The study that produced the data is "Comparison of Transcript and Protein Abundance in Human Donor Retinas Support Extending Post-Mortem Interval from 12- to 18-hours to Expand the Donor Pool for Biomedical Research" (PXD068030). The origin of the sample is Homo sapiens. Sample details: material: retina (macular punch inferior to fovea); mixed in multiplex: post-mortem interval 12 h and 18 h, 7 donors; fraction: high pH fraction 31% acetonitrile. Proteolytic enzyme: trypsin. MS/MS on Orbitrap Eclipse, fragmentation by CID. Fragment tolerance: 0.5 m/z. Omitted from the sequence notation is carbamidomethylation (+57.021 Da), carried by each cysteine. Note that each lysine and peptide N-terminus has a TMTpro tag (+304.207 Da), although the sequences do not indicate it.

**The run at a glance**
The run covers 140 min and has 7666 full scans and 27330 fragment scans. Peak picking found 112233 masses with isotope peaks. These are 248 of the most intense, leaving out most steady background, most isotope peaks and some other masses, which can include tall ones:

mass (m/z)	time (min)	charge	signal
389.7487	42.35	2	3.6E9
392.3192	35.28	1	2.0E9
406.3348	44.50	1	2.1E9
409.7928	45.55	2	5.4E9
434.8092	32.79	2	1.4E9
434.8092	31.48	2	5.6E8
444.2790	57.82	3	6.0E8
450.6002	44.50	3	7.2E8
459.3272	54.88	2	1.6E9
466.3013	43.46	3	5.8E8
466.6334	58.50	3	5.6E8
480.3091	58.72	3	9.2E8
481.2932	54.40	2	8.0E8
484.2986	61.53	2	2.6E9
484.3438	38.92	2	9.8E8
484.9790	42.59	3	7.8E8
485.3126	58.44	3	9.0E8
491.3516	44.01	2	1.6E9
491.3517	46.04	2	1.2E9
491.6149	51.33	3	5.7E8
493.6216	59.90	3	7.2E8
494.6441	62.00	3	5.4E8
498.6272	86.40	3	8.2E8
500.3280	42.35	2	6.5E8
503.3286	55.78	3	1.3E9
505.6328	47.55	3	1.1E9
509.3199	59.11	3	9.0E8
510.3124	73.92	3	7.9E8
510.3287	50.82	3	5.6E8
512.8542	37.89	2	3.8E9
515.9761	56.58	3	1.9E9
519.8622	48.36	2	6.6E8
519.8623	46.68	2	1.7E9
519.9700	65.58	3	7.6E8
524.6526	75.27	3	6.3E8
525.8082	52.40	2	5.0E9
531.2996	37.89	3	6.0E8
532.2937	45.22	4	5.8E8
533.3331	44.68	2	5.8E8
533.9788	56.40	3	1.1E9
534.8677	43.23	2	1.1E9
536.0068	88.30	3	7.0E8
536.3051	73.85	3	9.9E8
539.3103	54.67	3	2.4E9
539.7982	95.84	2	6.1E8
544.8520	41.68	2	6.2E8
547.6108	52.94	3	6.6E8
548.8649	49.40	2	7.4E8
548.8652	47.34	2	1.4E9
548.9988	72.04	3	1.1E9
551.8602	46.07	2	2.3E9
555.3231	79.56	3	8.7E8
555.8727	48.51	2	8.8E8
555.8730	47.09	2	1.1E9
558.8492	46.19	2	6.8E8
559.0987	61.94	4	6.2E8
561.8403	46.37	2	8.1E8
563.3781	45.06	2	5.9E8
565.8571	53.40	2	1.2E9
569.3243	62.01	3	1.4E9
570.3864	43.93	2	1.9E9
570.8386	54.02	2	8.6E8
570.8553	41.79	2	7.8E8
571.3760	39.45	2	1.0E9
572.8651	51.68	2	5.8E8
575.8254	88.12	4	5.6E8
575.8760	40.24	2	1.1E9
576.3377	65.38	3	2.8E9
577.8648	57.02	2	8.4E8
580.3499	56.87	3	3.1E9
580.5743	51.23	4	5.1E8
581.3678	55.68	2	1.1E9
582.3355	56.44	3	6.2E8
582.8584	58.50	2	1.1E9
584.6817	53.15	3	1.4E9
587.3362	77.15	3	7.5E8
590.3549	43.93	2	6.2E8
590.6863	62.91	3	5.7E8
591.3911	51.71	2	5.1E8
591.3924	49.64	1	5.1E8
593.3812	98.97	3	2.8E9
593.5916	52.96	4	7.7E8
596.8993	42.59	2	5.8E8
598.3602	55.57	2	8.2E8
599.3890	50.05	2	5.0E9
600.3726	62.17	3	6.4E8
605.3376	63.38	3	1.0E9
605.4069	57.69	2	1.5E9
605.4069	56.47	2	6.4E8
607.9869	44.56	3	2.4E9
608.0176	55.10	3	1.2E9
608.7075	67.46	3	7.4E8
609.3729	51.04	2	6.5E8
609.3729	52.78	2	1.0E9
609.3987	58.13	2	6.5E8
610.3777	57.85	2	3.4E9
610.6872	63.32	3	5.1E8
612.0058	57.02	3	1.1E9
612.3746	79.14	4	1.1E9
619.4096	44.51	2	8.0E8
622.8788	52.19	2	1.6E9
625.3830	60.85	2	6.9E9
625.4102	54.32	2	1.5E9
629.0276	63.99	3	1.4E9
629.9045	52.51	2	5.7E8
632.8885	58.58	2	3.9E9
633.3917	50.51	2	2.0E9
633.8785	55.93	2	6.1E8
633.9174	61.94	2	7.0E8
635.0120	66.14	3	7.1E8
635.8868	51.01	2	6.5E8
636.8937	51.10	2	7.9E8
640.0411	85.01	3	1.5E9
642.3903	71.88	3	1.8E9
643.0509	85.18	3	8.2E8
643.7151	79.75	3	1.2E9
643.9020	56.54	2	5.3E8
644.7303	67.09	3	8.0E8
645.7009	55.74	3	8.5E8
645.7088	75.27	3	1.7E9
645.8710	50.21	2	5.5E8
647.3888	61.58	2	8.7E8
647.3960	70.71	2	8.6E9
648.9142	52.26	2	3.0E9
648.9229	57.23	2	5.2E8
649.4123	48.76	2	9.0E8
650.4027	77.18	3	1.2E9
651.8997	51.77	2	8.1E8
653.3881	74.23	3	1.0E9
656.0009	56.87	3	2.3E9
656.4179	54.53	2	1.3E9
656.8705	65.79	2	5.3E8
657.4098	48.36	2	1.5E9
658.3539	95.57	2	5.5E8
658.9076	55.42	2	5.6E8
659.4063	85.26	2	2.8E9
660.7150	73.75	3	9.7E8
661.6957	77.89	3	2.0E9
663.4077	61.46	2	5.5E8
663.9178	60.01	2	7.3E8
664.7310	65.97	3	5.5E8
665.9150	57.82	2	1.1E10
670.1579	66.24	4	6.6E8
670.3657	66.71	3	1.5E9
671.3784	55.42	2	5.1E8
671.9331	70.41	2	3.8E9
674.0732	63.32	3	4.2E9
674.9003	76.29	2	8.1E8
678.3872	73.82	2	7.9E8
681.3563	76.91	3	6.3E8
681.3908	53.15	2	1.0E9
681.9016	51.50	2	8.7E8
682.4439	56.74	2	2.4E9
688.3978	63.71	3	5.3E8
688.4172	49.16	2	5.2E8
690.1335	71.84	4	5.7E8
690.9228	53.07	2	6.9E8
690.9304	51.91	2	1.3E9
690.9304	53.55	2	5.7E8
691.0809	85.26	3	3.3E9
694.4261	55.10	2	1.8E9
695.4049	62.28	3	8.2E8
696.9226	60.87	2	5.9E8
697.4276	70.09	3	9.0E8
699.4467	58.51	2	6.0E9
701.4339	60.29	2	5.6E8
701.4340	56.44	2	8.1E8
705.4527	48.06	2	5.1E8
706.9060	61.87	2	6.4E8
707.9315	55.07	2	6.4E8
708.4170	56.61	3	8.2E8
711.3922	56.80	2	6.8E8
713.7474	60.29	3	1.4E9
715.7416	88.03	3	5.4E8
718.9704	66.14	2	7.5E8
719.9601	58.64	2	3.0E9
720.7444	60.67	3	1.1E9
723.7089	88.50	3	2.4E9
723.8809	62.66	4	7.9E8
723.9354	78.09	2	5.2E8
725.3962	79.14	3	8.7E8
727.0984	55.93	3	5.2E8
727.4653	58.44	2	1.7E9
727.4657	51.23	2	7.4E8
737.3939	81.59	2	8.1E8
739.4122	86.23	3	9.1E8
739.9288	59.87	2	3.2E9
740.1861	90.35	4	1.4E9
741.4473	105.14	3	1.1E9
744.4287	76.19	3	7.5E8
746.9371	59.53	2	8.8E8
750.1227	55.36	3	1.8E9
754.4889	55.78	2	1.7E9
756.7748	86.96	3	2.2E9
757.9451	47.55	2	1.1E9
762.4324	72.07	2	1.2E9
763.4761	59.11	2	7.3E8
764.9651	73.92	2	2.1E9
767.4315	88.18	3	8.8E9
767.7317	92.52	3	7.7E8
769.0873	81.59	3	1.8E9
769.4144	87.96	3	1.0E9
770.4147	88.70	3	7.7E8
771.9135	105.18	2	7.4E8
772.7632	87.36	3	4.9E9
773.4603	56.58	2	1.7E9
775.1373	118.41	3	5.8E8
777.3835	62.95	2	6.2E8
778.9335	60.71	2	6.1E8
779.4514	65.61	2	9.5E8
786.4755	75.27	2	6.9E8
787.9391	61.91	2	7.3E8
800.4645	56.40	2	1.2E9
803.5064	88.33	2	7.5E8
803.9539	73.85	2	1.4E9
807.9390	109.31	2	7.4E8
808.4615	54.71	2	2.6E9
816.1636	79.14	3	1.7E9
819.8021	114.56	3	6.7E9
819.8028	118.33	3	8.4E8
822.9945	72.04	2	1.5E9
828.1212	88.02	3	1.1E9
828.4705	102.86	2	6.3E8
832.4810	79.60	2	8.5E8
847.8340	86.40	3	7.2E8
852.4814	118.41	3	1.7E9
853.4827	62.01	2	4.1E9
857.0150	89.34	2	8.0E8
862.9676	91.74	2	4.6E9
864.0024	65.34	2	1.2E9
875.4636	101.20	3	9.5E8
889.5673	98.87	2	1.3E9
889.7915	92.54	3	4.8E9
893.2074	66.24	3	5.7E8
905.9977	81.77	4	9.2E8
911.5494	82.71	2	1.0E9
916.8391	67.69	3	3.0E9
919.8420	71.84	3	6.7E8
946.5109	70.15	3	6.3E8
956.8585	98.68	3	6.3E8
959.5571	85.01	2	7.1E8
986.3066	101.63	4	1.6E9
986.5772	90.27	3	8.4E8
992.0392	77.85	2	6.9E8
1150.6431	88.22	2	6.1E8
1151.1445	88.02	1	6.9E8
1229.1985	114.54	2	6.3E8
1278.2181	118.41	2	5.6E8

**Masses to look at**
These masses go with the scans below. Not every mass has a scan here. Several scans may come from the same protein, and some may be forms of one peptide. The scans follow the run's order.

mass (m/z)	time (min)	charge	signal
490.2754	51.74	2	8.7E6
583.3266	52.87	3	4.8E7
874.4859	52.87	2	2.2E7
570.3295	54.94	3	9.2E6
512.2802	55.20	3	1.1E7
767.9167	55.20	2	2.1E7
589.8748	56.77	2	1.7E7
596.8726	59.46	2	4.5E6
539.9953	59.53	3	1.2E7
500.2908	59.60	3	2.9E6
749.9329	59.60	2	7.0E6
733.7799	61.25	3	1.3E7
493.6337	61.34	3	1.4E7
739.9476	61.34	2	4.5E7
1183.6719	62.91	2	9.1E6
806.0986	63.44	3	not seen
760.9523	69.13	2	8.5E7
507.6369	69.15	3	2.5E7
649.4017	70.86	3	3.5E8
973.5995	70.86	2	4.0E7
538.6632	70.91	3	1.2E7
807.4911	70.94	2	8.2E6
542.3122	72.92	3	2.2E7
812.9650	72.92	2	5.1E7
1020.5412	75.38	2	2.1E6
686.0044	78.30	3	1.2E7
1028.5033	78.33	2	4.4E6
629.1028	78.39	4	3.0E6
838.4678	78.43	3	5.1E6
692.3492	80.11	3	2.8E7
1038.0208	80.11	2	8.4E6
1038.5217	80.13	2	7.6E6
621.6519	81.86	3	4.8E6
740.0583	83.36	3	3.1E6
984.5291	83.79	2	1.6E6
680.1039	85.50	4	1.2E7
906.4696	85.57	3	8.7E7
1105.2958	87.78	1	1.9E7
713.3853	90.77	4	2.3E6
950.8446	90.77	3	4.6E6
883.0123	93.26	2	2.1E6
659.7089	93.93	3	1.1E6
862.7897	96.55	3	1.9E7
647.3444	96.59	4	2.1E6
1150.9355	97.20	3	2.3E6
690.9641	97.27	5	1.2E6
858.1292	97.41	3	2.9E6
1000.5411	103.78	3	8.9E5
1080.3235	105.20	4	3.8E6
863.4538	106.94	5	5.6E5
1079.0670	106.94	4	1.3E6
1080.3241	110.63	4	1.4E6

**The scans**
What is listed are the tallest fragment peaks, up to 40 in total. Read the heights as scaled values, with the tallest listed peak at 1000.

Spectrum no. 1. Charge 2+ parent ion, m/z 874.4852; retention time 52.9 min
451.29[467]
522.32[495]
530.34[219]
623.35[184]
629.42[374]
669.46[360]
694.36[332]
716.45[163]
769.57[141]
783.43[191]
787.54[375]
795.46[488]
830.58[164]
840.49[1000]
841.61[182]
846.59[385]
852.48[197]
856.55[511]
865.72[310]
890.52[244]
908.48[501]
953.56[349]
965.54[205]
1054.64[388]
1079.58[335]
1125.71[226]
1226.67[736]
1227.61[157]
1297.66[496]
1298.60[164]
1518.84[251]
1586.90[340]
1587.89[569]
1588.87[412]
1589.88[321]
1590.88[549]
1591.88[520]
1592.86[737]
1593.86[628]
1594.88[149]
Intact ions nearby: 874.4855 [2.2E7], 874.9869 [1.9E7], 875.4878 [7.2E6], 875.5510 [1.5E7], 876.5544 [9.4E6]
Labelled peaks:
451.29  y1
669.46  y3
783.43  y4
840.49  y5
953.56  y6
1054.64  y7
1125.71  y8
1226.67  y9
623.35  b3
694.36  b4
795.46  b5
908.48  b6
965.54  b7
1079.58  b8
1297.66  b10
890.52  b6-H2O
522.32  y2 or b2
865.72  parent-H2O++
841.61  y5 iso1
1227.61  y9 iso1
1298.60  b10 iso1
Putative IDs:
* GCTATLGNFAK | confident, 99%

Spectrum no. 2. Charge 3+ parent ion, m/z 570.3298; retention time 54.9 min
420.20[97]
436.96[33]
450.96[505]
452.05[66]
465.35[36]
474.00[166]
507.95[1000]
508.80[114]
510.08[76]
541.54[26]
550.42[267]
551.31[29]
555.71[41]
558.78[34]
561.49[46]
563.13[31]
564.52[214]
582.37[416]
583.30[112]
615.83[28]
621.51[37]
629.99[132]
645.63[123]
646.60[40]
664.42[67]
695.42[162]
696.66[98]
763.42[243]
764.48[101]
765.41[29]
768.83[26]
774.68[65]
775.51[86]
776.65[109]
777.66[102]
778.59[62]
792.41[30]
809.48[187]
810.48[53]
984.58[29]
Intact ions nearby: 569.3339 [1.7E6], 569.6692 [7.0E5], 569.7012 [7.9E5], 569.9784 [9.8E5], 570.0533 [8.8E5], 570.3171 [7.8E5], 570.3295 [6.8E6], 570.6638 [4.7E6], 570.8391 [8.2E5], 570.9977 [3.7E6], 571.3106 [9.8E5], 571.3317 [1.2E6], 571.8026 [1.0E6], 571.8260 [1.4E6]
Labelled peaks:
582.37  y2
695.42  y3
809.48  y4
474.00  y5++
645.63  y8++
420.20  b1
664.42  b3
763.42  b4
450.96  b5++
507.95  b6++
629.99  b8++
792.41  y4-NH3
583.30  y2 iso1
764.48  b4 iso1
810.48  y4 iso1
Putative IDs:
* DLMVHNIMK | confident, 99%

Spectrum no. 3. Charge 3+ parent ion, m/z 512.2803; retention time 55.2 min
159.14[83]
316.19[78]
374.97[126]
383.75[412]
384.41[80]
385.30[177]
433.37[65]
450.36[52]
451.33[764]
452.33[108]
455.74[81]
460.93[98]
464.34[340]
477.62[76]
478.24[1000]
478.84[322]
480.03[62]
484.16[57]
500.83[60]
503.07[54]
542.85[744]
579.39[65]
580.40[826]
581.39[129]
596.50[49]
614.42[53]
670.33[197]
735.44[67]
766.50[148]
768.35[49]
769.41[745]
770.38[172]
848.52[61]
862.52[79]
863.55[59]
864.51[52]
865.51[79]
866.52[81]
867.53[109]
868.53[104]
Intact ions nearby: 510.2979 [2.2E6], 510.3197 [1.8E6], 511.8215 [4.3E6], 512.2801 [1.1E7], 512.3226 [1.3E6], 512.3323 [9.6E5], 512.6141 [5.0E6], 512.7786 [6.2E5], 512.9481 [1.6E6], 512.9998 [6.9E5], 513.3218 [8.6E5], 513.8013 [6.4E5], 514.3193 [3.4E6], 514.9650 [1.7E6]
Labelled peaks:
451.33  y1
580.40  y2
766.50  y3
383.75  y3++
865.51  y4
670.33  b3
769.41  b4
385.30  b4++
478.24  b5++
848.52  y4-NH3
159.14  imm W
581.39  y2 iso1
770.38  b4 iso1
Putative IDs:
* M(ox)SMVWEK | fairly confident, 95%
* MSM(ox)VWEK | doubtful, 5%

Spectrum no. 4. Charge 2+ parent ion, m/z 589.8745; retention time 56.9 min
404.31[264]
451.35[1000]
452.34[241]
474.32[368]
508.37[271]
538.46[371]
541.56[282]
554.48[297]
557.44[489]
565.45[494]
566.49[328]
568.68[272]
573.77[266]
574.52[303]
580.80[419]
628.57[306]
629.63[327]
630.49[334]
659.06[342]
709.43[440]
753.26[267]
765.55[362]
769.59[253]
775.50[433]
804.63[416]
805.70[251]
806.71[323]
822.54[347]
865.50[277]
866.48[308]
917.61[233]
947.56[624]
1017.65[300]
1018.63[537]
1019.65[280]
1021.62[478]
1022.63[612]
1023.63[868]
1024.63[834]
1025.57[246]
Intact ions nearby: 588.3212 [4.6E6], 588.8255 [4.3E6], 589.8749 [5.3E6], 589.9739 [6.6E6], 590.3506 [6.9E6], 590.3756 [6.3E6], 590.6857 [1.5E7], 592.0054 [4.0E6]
Labelled peaks:
474.32  y4
775.50  y7
404.31  b1
804.63  b5
917.61  b6
580.80  parent-H2O++
805.70  b5 iso1
Putative IDs:
* VTLSVLSR | tentative, 60%

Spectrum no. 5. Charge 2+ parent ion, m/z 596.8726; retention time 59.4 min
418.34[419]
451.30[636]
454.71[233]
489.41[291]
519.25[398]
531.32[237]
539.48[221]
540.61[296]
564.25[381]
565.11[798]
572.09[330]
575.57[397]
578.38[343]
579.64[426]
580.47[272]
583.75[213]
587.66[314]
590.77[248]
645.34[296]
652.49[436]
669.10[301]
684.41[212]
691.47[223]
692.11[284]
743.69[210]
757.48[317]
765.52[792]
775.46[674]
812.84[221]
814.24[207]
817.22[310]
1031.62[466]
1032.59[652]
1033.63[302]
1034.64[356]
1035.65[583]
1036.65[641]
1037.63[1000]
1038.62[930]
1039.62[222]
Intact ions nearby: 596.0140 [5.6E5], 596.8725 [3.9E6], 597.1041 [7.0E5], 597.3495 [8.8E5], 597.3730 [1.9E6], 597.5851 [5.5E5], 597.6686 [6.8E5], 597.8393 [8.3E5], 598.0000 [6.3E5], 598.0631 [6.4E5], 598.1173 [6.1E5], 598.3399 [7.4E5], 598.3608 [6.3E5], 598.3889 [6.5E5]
Labelled peaks:
775.46  y7
418.34  b1
489.41  b2
652.49  b3
765.52  b4
587.66  parent-H2O++
Putative IDs:
* LAYLPVGR | fairly confident, 90%

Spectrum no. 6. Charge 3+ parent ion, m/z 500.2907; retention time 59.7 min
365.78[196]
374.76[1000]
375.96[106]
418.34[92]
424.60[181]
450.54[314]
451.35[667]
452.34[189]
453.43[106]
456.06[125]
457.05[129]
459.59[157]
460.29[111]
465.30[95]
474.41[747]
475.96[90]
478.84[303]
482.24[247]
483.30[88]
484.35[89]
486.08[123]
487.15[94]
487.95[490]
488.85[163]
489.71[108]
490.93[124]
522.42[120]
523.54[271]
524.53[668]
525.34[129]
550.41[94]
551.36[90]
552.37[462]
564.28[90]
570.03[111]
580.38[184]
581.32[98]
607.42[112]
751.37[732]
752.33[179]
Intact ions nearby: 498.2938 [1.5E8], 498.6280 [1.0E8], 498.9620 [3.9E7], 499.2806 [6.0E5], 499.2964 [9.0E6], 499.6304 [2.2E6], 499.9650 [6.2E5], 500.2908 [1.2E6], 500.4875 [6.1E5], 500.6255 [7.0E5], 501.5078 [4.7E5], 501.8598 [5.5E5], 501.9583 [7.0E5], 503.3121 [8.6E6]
Labelled peaks:
451.35  y1
552.37  y2
374.76  y4++
751.37  b3
474.41  b5++
452.34  y1 iso1
752.33  b3 iso1
Putative IDs:
* EWMPVTK | fairly confident, 85%

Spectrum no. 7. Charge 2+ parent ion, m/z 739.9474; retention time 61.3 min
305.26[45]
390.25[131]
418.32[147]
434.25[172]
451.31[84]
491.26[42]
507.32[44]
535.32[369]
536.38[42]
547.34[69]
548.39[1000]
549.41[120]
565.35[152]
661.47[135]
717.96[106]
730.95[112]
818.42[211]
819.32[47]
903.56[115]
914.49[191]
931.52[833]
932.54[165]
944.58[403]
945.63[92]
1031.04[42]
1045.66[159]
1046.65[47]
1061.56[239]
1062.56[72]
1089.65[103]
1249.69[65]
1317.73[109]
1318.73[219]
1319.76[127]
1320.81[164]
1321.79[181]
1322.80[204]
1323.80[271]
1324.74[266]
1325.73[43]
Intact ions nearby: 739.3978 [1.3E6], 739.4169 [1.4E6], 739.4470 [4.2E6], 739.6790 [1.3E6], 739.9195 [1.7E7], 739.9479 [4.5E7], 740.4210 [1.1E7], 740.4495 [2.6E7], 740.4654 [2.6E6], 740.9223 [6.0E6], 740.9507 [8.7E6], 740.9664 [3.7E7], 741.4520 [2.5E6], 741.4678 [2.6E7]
Labelled peaks:
451.31  y1
548.39  y2
661.47  y3
944.58  y5
1045.66  y6
434.25  b1
535.32  b2
818.42  b4
931.52  b5
507.32  a2
903.56  a5
730.95  parent-H2O++
536.38  b2 iso1
549.41  y2 iso1
819.32  b4 iso1
932.54  b5 iso1
945.63  y5 iso1
1046.65  y6 iso1
Putative IDs:
* ETPWLPK | confident, 98%

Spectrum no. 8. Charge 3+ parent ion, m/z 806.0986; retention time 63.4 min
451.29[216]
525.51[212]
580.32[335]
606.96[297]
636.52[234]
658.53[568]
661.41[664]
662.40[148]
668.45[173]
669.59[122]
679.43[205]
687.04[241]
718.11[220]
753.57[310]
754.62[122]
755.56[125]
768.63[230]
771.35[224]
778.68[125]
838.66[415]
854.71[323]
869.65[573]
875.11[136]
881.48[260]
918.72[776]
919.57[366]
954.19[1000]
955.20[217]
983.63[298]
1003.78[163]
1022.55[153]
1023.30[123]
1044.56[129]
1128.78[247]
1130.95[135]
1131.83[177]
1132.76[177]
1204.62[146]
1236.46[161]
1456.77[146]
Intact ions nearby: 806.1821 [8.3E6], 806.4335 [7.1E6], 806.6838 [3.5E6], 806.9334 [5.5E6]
Labelled peaks:
451.29  y1
580.32  y2
679.43  y3
881.48  y5
1044.56  y6
1204.62  y7
875.11  y12++
668.45  b3
525.51  b7++
606.96  b8++
687.04  b9++
768.63  b10++
869.65  b12++
983.63  b14++
918.72  b13++ or b6-H2O
Putative IDs:
* LIHGPNLYCYSDVEK | confident, 99%

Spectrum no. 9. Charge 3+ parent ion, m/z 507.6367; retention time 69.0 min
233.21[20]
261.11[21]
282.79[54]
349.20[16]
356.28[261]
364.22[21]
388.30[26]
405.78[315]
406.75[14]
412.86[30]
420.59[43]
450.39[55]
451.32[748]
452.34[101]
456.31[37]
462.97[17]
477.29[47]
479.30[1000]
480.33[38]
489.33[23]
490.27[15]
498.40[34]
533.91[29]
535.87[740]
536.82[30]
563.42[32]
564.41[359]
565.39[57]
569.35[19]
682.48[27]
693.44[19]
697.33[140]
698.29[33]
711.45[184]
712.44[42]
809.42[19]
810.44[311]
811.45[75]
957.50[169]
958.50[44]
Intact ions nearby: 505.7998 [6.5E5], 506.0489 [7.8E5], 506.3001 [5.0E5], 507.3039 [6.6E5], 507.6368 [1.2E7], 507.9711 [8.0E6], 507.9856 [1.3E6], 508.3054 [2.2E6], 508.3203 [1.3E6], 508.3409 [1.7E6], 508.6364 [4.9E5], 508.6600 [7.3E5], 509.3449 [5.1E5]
Labelled peaks:
451.32  y1
564.41  y2
282.79  y2++
711.45  y3
356.28  y3++
412.86  y4++
697.33  b3
810.44  b4
405.78  b4++
957.50  b5
479.30  b5++
535.87  b6++
452.34  y1 iso1
565.39  y2 iso1
698.29  b3 iso1
712.44  y3 iso1
811.45  b4 iso1
958.50  b5 iso1
Putative IDs:
* DNYLFLK | confident, 99%

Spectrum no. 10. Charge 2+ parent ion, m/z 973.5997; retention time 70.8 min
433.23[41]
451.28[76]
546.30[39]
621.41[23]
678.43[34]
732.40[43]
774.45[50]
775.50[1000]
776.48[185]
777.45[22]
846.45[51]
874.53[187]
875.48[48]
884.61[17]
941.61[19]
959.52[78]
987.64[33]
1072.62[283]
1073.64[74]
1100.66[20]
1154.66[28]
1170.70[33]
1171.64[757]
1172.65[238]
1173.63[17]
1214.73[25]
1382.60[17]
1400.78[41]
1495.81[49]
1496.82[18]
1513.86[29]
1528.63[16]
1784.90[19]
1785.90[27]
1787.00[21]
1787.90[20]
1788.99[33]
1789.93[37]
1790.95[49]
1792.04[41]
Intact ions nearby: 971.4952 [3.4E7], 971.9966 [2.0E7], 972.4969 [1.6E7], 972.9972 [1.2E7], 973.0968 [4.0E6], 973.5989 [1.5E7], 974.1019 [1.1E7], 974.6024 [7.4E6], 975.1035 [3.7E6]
Labelled peaks:
451.28  y1
621.41  y3
678.43  y4
775.50  y5
874.53  y6
987.64  y7
1100.66  y8
1214.73  y9
1400.78  y11
1513.86  y12
546.30  b2
732.40  b4
846.45  b5
959.52  b6
1072.62  b7
1171.64  b8
1495.81  b12
1154.66  b8-NH3
776.48  y5 iso1
875.48  y6 iso1
1073.64  b7 iso1
1172.65  b8 iso1
Putative IDs:
* QIGENLIVPGGIK | confident, 99%

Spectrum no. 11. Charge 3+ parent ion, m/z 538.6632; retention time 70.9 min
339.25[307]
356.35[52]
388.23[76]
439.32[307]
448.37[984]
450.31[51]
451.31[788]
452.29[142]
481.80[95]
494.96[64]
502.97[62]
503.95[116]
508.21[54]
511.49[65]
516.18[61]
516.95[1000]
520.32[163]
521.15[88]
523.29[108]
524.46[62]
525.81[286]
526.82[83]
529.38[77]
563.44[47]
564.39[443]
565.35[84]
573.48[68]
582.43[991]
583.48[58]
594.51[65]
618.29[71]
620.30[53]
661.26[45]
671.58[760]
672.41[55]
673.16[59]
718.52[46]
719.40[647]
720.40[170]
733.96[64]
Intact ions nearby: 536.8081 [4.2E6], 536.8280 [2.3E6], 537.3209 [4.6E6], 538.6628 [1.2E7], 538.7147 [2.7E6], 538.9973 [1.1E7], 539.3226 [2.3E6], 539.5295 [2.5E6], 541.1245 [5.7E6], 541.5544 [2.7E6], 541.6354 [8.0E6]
Labelled peaks:
451.31  y1
564.39  y2
448.37  y5++
620.30  b3
719.40  b4
525.81  b7++
582.43  b8++
516.95  b7-H2O++
565.35  y2 iso1
720.40  b4 iso1
Putative IDs:
* SVEVPSFLK | confident, 99%

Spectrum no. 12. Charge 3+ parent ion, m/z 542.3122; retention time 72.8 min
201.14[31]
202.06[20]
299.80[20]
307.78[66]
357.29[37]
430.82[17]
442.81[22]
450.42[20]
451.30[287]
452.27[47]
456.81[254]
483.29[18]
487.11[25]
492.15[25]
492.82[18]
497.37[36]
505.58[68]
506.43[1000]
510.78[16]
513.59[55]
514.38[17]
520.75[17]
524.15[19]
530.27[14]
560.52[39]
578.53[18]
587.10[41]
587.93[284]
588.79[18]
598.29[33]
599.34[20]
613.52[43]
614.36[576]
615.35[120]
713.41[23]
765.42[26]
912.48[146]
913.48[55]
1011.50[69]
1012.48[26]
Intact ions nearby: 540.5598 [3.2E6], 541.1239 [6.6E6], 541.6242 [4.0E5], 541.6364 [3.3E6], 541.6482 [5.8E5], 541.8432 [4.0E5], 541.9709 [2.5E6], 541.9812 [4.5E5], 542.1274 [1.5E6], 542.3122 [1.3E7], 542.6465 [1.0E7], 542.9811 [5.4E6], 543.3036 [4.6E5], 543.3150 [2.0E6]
Labelled peaks:
451.30  y1
614.36  y2
307.78  y2++
713.41  y3
357.29  y3++
765.42  b4
912.48  b5
456.81  b5++
1011.50  b6
506.43  b6++
587.93  b7++
497.37  b6-H2O++
452.27  y1 iso1
615.35  y2 iso1
913.48  b5 iso1
1012.48  b6 iso1
Putative IDs:
* TFPDFVYK | fairly confident, 95%

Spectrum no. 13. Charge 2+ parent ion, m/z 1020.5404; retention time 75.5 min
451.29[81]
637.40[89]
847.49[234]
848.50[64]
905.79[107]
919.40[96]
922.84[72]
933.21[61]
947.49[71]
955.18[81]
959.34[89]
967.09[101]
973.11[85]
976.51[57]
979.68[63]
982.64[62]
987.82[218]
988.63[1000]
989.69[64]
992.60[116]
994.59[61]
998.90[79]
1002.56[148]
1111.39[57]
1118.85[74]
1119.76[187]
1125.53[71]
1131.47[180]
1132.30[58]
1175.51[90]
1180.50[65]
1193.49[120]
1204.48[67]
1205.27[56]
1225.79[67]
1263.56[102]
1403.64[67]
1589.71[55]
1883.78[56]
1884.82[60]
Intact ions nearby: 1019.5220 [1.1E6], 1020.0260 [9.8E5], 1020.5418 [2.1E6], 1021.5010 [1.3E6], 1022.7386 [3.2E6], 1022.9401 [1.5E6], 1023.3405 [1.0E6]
Labelled peaks:
451.29  y1
637.40  y2
847.49  y4
994.59  y5
959.34  b6
1193.49  b8
1403.64  b10
1589.71  b11
976.51  y5-H2O
1175.51  b8-H2O
848.50  y4 iso1
Putative IDs:
* GM(ox)SAEYSFPIWK | fairly confident, 90%

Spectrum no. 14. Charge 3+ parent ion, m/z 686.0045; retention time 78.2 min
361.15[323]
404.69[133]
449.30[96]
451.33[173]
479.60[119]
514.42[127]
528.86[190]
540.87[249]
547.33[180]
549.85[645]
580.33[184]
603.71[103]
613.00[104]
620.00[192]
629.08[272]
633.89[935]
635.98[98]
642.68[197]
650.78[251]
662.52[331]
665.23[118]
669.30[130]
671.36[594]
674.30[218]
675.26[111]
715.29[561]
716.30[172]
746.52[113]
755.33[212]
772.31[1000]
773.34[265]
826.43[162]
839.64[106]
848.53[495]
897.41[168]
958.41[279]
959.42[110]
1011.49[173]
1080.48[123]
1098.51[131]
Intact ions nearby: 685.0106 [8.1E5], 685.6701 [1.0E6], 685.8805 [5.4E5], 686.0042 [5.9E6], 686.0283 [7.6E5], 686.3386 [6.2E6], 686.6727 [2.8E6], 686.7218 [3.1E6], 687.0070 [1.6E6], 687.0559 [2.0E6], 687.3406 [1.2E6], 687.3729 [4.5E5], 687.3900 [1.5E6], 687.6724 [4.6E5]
Labelled peaks:
361.15  y3
547.33  y4
715.29  y6
772.31  y7
958.41  y8
479.60  y8++
580.33  y10++
826.43  b4
897.41  b5
1011.49  b6
1098.51  b7
549.85  b7++
671.36  b9++
848.53  b12++
1080.48  b7-H2O
540.87  b7-H2O++
633.89  b8-H2O++
662.52  b9-H2O++
746.52  b11-H2O++
755.33  b3 or b11++
716.30  y6 iso1
773.34  y7 iso1
959.42  y8 iso1
Putative IDs:
* YWTAANSWGPAWGER | confident, 99%

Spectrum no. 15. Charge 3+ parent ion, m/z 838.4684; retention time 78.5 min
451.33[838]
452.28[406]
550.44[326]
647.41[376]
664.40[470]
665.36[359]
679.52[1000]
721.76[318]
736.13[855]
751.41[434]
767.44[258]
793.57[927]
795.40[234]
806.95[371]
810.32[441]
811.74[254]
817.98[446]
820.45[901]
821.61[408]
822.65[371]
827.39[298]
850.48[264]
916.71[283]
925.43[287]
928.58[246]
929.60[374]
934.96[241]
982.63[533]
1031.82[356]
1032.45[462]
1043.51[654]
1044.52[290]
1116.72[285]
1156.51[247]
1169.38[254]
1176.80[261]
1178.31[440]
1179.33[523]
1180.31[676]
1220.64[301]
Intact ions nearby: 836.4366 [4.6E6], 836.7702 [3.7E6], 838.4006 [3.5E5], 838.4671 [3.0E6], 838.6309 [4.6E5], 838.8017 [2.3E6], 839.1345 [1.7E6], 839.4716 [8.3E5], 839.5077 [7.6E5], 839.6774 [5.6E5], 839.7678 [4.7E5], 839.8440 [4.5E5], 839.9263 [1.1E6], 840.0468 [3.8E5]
Labelled peaks:
451.33  y1
550.44  y2
664.40  y3
827.39  y4
928.58  y5
1043.51  y6
1156.51  y7
647.41  y8++
1031.82  y15++
850.48  b5
1220.64  b8
679.52  b9++
736.13  b10++
793.57  b11++
925.43  b13++
982.63  b14++
1032.45  b15++
916.71  b13-H2O++
1044.52  y6 iso1
Putative IDs:
* FGVLELQEHLDTYNVK | confident, 99%

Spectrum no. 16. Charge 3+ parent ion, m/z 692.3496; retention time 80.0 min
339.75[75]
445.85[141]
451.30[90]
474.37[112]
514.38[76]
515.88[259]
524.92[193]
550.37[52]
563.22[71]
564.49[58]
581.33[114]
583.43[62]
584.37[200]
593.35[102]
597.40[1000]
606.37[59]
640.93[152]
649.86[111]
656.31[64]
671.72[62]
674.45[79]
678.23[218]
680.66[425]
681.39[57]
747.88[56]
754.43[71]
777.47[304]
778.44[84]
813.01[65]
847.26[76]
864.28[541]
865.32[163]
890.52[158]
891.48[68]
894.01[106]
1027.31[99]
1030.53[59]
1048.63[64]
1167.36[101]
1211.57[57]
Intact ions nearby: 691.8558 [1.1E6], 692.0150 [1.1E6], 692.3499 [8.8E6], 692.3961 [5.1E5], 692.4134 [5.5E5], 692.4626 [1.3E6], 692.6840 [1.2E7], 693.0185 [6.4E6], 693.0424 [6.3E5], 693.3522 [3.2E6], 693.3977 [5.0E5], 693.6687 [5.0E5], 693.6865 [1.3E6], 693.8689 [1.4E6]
Labelled peaks:
563.22  y4
678.23  y5
864.28  y6
1027.31  y7
514.38  y7++
593.35  y9++
649.86  y10++
581.33  b2
777.47  b4
890.52  b5
445.85  b5++
474.37  b6++
1048.63  b7
524.92  b7++
1211.57  b8
606.37  b8++
894.01  b12++
847.26  y6-NH3
584.37  y9-H2O++
640.93  y10-H2O++
1030.53  b7-H2O
515.88  b7-H2O++
597.40  b8-H2O++
778.44  b4 iso1
865.32  y6 iso1
891.48  b5 iso1
Putative IDs:
* IYPVLGTYWDNCNR | confident, 99%

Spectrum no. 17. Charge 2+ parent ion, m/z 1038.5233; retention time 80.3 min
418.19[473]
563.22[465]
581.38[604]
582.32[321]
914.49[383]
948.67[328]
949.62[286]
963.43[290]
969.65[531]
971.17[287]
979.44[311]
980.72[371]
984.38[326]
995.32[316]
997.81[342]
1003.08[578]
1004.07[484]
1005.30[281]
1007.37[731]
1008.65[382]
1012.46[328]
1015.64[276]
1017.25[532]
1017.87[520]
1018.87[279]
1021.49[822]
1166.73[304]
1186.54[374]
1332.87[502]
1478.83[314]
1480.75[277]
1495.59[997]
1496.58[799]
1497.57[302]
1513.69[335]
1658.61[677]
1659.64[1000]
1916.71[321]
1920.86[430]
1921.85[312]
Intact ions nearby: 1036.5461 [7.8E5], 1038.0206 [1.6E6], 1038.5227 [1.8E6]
Labelled peaks:
563.22  y4
418.19  b1
581.38  b2
Putative IDs:
* IYPVLGTYWDNCNR isolated at M+1 | doubtful, 20%
* IYPVLGTYWDN(deam)CNR | doubtful, 10%
* IYPVLGTYWDNCN(deam)R | doubtful, 5%

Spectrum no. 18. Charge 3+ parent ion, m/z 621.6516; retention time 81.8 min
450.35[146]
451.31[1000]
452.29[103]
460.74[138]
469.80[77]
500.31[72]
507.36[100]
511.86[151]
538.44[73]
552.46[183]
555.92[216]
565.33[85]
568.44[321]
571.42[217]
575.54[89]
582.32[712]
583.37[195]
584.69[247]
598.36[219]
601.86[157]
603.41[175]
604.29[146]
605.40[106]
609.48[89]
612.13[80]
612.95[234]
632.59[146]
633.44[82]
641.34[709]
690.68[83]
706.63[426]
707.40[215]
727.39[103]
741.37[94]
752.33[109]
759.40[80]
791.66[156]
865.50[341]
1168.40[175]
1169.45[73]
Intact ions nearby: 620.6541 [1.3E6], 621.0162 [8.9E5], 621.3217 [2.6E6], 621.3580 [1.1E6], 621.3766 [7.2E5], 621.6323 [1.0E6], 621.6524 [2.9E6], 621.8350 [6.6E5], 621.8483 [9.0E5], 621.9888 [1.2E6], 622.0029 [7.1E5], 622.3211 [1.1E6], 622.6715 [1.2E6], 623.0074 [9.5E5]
Labelled peaks:
451.31  y1
582.32  y2
752.33  b3
469.80  b4++
1168.40  b6
584.69  b6++
641.34  b7++
706.63  b8++
565.33  y2-NH3
460.74  b4-H2O++
452.29  y1 iso1
583.37  y2 iso1
1169.45  b6 iso1
Putative IDs:
* CWTWDDIMK | confident, 99%

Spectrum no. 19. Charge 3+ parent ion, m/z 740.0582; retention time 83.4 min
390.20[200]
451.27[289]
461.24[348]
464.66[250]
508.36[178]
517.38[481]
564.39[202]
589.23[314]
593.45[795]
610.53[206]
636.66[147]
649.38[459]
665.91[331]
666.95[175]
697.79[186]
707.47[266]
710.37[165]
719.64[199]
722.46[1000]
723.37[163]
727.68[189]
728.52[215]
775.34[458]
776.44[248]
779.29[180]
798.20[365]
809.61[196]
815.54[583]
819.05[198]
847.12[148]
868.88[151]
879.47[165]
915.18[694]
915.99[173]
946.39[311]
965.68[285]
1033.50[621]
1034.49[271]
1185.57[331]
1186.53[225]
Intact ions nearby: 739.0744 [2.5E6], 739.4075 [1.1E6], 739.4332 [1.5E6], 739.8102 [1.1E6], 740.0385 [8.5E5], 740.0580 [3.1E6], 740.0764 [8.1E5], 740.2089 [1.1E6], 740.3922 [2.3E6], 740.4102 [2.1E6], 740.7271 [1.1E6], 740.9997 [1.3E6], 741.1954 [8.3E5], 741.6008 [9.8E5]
Labelled peaks:
390.20  y3
461.24  y4
589.23  y5
775.34  y6
1185.57  y10
593.45  y10++
636.66  y11++
649.38  b3
946.39  b6
1033.50  b7
517.38  b7++
665.91  b10++
722.46  b11++
815.54  b12++
879.47  b13++
915.18  b14++
965.68  b15++
776.44  y6 iso1
1034.49  b7 iso1
1186.53  y10 iso1
Putative IDs:
* VNMPSLSPAELWQATNR | fairly confident, 90%

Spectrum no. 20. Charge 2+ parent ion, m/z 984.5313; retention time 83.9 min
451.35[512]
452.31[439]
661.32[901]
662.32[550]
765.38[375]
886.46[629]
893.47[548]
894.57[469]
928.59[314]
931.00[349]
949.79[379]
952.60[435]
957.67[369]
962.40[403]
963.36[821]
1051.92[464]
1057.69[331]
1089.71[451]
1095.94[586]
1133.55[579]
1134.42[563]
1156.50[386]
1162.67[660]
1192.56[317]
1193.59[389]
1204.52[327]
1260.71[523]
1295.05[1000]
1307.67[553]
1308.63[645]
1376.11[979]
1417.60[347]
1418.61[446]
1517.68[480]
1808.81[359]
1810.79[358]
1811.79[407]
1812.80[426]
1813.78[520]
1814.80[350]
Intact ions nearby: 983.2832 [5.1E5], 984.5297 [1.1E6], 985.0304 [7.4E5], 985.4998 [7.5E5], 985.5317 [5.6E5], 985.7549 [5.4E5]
Labelled peaks:
661.32  y6
962.40  y8
1417.60  y12
765.38  b4
893.47  b5
1192.56  b7
1307.67  b8
Putative IDs:
* FVTLQIWDTAGQER | leaning, 80%

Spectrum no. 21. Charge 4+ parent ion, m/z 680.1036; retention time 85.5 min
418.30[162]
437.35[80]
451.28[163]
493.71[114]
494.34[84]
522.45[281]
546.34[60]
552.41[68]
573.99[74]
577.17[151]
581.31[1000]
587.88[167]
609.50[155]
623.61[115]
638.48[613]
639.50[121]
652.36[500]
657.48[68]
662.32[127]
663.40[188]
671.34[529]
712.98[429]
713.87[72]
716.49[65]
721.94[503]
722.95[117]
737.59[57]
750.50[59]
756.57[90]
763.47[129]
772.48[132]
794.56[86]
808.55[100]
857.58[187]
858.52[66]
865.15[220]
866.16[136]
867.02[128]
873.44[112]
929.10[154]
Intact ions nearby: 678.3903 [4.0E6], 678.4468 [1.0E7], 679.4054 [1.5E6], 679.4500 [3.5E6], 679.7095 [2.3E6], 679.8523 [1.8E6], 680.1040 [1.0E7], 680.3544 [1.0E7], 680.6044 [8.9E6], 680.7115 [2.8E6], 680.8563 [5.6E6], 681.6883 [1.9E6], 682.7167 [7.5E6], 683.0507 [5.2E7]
Labelled peaks:
451.28  y1
552.41  y2
609.50  y3
737.59  y4
721.94  y10++
772.48  y11++
418.30  b1
546.34  b2
873.44  b5
638.48  b9++
Putative IDs:
* LQMPVLGMTPADDFCQGTK | confident, 99%

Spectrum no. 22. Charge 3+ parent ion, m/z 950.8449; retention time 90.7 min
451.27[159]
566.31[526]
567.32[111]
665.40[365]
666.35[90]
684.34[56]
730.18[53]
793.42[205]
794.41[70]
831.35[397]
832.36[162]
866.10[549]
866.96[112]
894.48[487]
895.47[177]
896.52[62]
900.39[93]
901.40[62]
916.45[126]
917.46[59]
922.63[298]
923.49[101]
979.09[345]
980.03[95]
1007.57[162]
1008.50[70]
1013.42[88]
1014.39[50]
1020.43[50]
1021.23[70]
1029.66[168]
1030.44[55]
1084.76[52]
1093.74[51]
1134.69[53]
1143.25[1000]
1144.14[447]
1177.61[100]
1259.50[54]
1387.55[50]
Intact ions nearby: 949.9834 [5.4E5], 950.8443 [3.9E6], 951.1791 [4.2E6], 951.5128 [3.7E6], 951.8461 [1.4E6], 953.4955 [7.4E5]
Labelled peaks:
451.27  y1
566.31  y2
665.40  y3
793.42  y4
894.48  y5
1007.57  y6
1177.61  y8
684.34  b3
831.35  b4
1259.50  b8
1387.55  b9
866.10  b13++
922.63  b14++
979.09  b15++
1029.66  b16++
1093.74  b17++
1143.25  b18++
1020.43  b16-H2O++
916.45  a5
567.32  y2 iso1
794.41  y4 iso1
832.36  b4 iso1
895.47  y5 iso1
1008.50  y6 iso1
Putative IDs:
* YSEFLPSMQSAQGLITQVDK | confident, 99%

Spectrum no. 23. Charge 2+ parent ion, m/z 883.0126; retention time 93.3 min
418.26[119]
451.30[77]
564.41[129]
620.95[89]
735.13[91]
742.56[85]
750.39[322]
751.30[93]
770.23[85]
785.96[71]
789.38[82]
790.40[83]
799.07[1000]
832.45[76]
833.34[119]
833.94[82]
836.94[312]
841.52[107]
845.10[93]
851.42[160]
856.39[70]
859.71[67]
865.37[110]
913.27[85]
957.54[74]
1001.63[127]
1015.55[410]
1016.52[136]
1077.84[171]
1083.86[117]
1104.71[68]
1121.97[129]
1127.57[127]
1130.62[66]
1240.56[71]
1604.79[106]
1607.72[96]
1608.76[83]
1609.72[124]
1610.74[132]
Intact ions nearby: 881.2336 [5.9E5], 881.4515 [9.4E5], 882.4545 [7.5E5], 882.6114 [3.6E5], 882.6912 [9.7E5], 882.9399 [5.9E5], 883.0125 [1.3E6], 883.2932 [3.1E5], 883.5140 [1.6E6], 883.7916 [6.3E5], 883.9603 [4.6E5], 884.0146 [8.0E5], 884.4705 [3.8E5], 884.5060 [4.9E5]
Labelled peaks:
1015.55  y9
1130.62  y10
750.39  b5
1104.71  b9
418.26  y3-NH3
789.38  b6-H2O
790.40  b6-NH3
751.30  b5 iso1
1016.52  y9 iso1
Putative IDs:
* GSSVDGSPLLLFLR | tentative, 60%

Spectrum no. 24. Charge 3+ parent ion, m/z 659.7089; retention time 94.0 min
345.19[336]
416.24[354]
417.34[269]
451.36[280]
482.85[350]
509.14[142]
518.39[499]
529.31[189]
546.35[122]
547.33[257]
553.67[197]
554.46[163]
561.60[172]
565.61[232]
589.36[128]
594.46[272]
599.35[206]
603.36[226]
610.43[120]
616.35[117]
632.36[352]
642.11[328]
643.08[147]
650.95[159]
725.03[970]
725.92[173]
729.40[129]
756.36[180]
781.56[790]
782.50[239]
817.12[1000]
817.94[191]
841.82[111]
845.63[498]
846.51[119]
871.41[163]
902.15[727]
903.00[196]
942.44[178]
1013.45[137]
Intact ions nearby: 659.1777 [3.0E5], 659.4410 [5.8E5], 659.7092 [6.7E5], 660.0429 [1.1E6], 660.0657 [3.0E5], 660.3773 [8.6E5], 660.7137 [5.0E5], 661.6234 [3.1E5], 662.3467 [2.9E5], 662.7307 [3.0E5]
Labelled peaks:
345.19  y3
416.24  y4
529.31  y5
756.36  y7
871.41  y8
942.44  y9
1013.45  y10
729.40  y14++
482.85  b6++
518.39  b7++
553.67  b8++
725.03  b11++
781.56  b12++
817.12  b13++
845.63  b14++
902.15  b15++
Putative IDs:
* NTMSLLAAN(deam)NLLAGLR | leaning, 70%
* NTMSLLAANN(deam)LLAGLR | doubtful, 20%

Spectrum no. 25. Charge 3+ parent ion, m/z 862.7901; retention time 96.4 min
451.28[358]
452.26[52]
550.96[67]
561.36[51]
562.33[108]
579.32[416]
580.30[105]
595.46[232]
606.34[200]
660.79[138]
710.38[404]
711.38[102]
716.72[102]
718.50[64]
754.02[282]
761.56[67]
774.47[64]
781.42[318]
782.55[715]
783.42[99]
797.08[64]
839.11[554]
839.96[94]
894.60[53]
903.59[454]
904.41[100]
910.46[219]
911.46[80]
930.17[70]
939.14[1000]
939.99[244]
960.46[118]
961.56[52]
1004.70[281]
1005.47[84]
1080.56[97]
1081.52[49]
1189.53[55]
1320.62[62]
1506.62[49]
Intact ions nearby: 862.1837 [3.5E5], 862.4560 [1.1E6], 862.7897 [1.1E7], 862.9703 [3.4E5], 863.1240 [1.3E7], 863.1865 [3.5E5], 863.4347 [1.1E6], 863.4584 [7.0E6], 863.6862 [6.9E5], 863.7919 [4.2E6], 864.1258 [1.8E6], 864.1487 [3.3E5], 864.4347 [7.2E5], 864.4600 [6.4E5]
Labelled peaks:
451.28  y1
579.32  y2
710.38  y3
781.42  y4
910.46  y5
1080.56  y7
606.34  b3
774.47  b5
960.46  b6
1189.53  b9
595.46  b9++
1320.62  b10
660.79  b10++
718.50  b11++
1506.62  b12
754.02  b12++
782.55  b13++
839.11  b14++
903.59  b15++
939.14  b16++
1004.70  b17++
561.36  y2-H2O
562.33  y2-NH3
761.56  y12-H2O++
894.60  b15-H2O++
930.17  b16-H2O++
452.26  y1 iso1
580.30  y2 iso1
711.38  y3 iso1
911.46  y5 iso1
961.56  b6 iso1
1081.52  y7 iso1
Putative IDs:
* TSLPAWSAAMDAGLEAMQK | confident, 99%

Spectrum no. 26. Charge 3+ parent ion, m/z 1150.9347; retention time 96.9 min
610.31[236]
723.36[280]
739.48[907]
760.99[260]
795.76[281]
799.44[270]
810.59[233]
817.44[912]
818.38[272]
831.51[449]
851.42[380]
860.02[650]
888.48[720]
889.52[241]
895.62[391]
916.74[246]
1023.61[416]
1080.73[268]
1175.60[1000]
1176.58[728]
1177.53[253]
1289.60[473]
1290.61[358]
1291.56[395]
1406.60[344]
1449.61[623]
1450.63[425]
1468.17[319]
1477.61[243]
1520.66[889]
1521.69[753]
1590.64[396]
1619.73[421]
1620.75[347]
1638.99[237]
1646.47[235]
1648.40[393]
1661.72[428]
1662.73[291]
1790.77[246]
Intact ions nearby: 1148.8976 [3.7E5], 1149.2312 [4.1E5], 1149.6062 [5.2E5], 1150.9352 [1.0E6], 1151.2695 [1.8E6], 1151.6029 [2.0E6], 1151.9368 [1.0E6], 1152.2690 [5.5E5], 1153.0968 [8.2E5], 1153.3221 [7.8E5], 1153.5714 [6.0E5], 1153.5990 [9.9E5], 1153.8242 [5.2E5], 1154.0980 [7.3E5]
Labelled peaks:
610.31  y5
723.36  y6
851.42  y7
1175.60  y10
1289.60  y11
1449.61  y12
1520.66  y13
760.99  y13++
1619.73  y14
810.59  y14++
895.62  y16++
1080.73  y20++
1468.17  y28++
817.44  b5
888.48  b6
1291.56  b10
1406.60  b11
1477.61  b12
1590.64  b13
795.76  b13++
1661.72  b14
860.02  b15++
916.74  b16++
1638.99  b29++
799.44  b5-H2O
818.38  b5 iso1
889.52  b6 iso1
1290.61  y11 iso1
1450.63  y12 iso1
1521.69  y13 iso1
1620.75  y14 iso1
1662.73  b14 iso1
Putative IDs:
* LVNSVAGCADDALAGLVACNPNLQLLQGHR | confident, 99%

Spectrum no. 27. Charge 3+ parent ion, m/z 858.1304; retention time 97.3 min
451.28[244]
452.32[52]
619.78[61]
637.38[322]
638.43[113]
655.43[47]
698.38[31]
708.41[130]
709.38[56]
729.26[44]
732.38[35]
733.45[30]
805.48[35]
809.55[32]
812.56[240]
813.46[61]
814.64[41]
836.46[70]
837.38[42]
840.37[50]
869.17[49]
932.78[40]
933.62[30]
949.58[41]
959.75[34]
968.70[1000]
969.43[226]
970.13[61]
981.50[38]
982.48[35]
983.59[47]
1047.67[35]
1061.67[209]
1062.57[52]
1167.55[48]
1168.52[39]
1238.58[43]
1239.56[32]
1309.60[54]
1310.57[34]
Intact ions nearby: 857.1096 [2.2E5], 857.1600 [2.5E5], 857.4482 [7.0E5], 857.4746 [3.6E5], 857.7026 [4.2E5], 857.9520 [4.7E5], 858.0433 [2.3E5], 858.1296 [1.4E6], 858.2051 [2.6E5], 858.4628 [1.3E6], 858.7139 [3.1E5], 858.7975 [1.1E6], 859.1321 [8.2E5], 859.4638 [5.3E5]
Labelled peaks:
451.28  y1
637.38  y2
708.41  y3
836.46  y4
949.58  y5
981.50  b6
1167.55  b7
1238.58  b8
619.78  b8++
1309.60  b9
655.43  b9++
812.56  b12++
968.70  b15++
1061.67  b16++
840.37  a5
452.32  y1 iso1
638.43  y2 iso1
709.38  y3 iso1
837.38  y4 iso1
1168.52  b7 iso1
1239.56  b8 iso1
1310.57  b9 iso1
Putative IDs:
* TM(ox)LDSLWAAGQELQAWK | confident, 99%

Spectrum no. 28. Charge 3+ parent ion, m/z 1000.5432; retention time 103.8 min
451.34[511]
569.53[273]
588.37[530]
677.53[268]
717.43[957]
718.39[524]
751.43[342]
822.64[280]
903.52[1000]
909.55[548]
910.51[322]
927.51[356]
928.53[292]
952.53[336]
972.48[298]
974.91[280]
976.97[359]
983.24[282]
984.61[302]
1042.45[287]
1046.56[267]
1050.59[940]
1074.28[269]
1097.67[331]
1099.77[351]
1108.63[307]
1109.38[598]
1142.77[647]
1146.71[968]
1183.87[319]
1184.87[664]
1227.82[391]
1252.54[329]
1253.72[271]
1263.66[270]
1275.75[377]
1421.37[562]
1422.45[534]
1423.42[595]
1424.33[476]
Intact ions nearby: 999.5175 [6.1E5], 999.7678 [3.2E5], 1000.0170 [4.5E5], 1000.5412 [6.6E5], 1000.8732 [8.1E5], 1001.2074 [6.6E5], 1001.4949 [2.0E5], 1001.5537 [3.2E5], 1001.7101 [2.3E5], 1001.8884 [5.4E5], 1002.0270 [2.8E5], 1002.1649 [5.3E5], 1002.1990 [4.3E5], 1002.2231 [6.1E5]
Labelled peaks:
451.34  y1
751.43  y3
822.64  y4
909.55  y5
569.53  y7++
1252.54  y8
717.43  b4
927.51  b6
984.61  b7
1097.67  b8
588.37  y2 or b3
718.39  b4 iso1
910.51  y5 iso1
1253.72  y8 iso1
Putative IDs:
* GLLEPLGLECTFIDDISAYHK | confident, 99%

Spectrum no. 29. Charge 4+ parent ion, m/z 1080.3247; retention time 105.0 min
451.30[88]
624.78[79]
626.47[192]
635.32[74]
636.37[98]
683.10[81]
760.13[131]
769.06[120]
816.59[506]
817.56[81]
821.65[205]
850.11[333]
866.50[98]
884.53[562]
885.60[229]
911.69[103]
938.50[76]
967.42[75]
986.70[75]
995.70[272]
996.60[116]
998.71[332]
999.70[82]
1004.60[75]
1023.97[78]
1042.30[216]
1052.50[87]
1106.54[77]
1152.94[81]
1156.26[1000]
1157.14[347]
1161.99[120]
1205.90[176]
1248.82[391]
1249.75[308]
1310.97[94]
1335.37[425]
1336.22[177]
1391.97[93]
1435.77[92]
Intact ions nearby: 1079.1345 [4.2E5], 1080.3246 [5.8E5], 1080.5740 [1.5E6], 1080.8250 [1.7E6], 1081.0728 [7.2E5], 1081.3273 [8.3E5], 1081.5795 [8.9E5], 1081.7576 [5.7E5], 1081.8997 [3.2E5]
Labelled peaks:
451.30  y1
636.37  y3
1248.82  y9
624.78  y9++
821.65  y14++
850.11  y15++
998.71  y18++
1042.30  y19++
1156.26  y21++
1205.90  y22++
1335.37  y25++
1391.97  y26++
884.53  b5
626.47  b9++
683.10  b10++
1435.77  b11
769.06  b12++
911.69  b15++
1004.60  b17++
1161.99  b20++
1310.97  b23++
866.50  b5-H2O
885.60  b5 iso1
1249.75  y9 iso1
Putative IDs:
* FFVSVPGNVLATLN(deam)GSVLDSPAEGPGPAAPASEVEGQK | leaning, 80%

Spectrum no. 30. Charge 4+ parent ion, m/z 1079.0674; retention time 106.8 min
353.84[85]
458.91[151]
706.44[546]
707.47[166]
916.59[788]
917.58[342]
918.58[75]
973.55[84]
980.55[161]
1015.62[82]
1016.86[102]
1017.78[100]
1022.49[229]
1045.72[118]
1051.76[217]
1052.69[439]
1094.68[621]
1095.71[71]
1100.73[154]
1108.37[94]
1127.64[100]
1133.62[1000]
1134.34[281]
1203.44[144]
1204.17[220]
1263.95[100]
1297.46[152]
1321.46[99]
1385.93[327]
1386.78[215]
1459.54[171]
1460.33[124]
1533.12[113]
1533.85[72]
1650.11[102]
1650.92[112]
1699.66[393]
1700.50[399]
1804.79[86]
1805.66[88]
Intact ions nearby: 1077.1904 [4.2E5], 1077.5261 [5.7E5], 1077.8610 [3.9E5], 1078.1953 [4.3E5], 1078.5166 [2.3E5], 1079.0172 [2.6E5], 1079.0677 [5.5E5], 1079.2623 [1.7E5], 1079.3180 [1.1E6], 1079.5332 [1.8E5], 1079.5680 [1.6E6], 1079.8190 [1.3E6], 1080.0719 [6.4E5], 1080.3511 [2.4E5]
Labelled peaks:
706.44  y4
353.84  y4++
916.59  y6
458.91  y6++
1015.62  y7
1263.95  b20++
1321.46  b21++
1385.93  b22++
1459.54  b23++
1533.12  b24++
1650.11  b26++
1699.66  b27++
1804.79  b29++
1108.37  b17-H2O++
707.47  y4 iso1
917.58  y6 iso1
Putative IDs:
* AQQVQAPVELYSDWLTVGHVDEFM(ox)SFVPIPGTK | fairly confident, 90%

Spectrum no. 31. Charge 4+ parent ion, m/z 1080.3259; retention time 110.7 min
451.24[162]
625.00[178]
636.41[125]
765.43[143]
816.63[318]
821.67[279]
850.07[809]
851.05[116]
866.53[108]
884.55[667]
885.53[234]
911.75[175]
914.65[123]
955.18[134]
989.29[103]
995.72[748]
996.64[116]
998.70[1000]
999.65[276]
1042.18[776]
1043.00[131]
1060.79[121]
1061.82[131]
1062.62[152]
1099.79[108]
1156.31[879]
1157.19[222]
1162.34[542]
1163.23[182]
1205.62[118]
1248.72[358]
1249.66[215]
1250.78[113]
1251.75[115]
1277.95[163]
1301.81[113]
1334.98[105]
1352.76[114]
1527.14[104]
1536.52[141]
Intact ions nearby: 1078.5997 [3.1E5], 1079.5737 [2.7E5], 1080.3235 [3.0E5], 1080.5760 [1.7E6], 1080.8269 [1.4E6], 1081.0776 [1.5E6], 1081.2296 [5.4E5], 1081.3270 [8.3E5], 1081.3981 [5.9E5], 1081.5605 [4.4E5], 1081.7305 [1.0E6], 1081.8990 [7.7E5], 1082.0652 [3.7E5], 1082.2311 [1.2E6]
Labelled peaks:
451.24  y1
636.41  y3
765.43  y4
1248.72  y9
625.00  y9++
821.67  y14++
850.07  y15++
914.65  y16++
998.70  y18++
1042.18  y19++
1099.79  y20++
1156.31  y21++
1205.62  y22++
1277.95  y24++
1334.98  y25++
884.55  b5
1251.75  b9
911.75  b15++
955.18  b16++
1162.34  b20++
1062.62  y7-H2O
866.53  b5-H2O
1301.81  b23-H2O++ or y10-H2O
885.53  b5 iso1
1249.66  y9 iso1
Putative IDs:
* FFVSVPGNVLATLN(deam)GSVLDSPAEGPGPAAPASEVEGQK | leaning, 70%

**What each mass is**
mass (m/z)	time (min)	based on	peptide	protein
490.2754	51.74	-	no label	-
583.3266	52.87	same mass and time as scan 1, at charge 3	GCTATLGNFAK	RPS2
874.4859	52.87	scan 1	GCTATLGNFAK	RPS2
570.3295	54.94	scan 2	DLMVHNIMK	NOP9
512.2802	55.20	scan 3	M(ox)SMVWEK (site uncertain)	DPYSL4
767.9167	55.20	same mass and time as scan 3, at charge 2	M(ox)SMVWEK (site uncertain)	DPYSL4
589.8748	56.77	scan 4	VTLSVLSR (uncertain)	PIR, if the peptide is right
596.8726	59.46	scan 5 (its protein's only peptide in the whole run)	LAYLPVGR	SPHK1 (rests on one peptide)
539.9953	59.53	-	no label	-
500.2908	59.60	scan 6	EWMPVTK	RPS2
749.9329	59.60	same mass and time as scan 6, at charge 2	EWMPVTK	RPS2
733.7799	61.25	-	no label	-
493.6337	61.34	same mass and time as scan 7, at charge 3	ETPWLPK	PADI2
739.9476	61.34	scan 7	ETPWLPK	PADI2
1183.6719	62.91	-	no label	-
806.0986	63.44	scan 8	LIHGPNLYCYSDVEK	HPX
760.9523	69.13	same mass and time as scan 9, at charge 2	DNYLFLK	PADI2
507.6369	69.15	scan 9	DNYLFLK	PADI2
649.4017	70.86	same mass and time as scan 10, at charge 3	QIGENLIVPGGIK	DPYSL4
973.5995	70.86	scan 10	QIGENLIVPGGIK	DPYSL4
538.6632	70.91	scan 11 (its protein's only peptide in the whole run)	SVEVPSFLK	SORBS2 (rests on one peptide)
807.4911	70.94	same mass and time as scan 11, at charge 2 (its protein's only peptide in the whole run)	SVEVPSFLK	SORBS2 (rests on one peptide)
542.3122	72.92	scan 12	TFPDFVYK	DPYSL4
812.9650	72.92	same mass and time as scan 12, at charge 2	TFPDFVYK	DPYSL4
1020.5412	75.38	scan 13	GM(ox)SAEYSFPIWK	SAMM50
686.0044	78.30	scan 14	YWTAANSWGPAWGER	TINAGL1
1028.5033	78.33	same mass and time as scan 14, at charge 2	YWTAANSWGPAWGER	TINAGL1
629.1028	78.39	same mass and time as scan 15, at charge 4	FGVLELQEHLDTYNVK	FRYL
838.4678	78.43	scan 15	FGVLELQEHLDTYNVK	FRYL
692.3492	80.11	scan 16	IYPVLGTYWDNCNR	TINAGL1
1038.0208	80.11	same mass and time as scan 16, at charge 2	IYPVLGTYWDNCNR	TINAGL1
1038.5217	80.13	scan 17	IYPVLGTYWDNCNR isolated at M+1 (only a guess)	TINAGL1, if the peptide is right
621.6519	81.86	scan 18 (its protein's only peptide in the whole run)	CWTWDDIMK	METTL14 (rests on one peptide)
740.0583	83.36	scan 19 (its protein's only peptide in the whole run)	VNMPSLSPAELWQATNR	PARS2 (rests on one peptide)
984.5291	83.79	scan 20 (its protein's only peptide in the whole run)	FVTLQIWDTAGQER (uncertain)	RAB9B, if the peptide is right (rests on one peptide)
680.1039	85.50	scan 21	LQMPVLGMTPADDFCQGTK	DPYSL4
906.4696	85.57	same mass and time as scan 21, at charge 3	LQMPVLGMTPADDFCQGTK	DPYSL4
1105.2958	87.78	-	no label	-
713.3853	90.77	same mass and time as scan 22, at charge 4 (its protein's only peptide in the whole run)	YSEFLPSMQSAQGLITQVDK	ZW10 (rests on one peptide)
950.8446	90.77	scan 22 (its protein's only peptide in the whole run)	YSEFLPSMQSAQGLITQVDK	ZW10 (rests on one peptide)
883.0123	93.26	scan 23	GSSVDGSPLLLFLR (uncertain)	NOP9, if the peptide is right
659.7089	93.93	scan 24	NTMSLLAAN(deam)NLLAGLR (site uncertain)	GRHPR
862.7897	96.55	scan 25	TSLPAWSAAMDAGLEAMQK	TKFC
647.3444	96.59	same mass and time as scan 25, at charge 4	TSLPAWSAAMDAGLEAMQK	TKFC
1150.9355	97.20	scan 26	LVNSVAGCADDALAGLVACNPNLQLLQGHR	TKFC
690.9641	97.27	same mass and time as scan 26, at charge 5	LVNSVAGCADDALAGLVACNPNLQLLQGHR	TKFC
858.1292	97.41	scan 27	TM(ox)LDSLWAAGQELQAWK	TKFC
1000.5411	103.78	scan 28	GLLEPLGLECTFIDDISAYHK	PADI2
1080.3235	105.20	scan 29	FFVSVPGNVLATLN(deam)GSVLDSPAEGPGPAAPASEVEGQK (uncertain)	MAPK8IP3, if the peptide is right
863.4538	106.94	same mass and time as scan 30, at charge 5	AQQVQAPVELYSDWLTVGHVDEFM(ox)SFVPIPGTK	PADI2
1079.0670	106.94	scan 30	AQQVQAPVELYSDWLTVGHVDEFM(ox)SFVPIPGTK	PADI2
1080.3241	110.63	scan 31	FFVSVPGNVLATLN(deam)GSVLDSPAEGPGPAAPASEVEGQK (uncertain)	MAPK8IP3, if the peptide is right

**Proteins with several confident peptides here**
- Scans 1 and 6: 2 peptides of Small ribosomal subunit protein uS5 (RPS2, P15880). These scans cover residues 59-65 and 228-238 of its 293 residues.
- Scans 3, 10, 12 and 21: 4 peptides of Dihydropyrimidinase-related protein 4 (DPYSL4, O14531). These scans cover residues 44-56, 76-94, 362-368 and 473-480 of its 572 residues.
- Scans 7, 9, 28 and 30: 4 peptides of Protein-arginine deiminase type-2 (PADI2, Q9Y2J8). These scans cover residues 158-164, 316-322, 453-485 and 620-640 of its 665 residues.
- Scans 14 and 16: 2 peptides of Tubulointerstitial nephritis antigen-like (TINAGL1, Q9GZM7). These scans cover residues 111-124 and 420-434 of its 467 residues. Scan 17 may belong here too.
- Scans 25, 26 and 27: 3 peptides of Triokinase/FMN cyclase (TKFC, Q3LXA3). These scans cover residues 6-35, 466-484 and 494-510 of its 575 residues.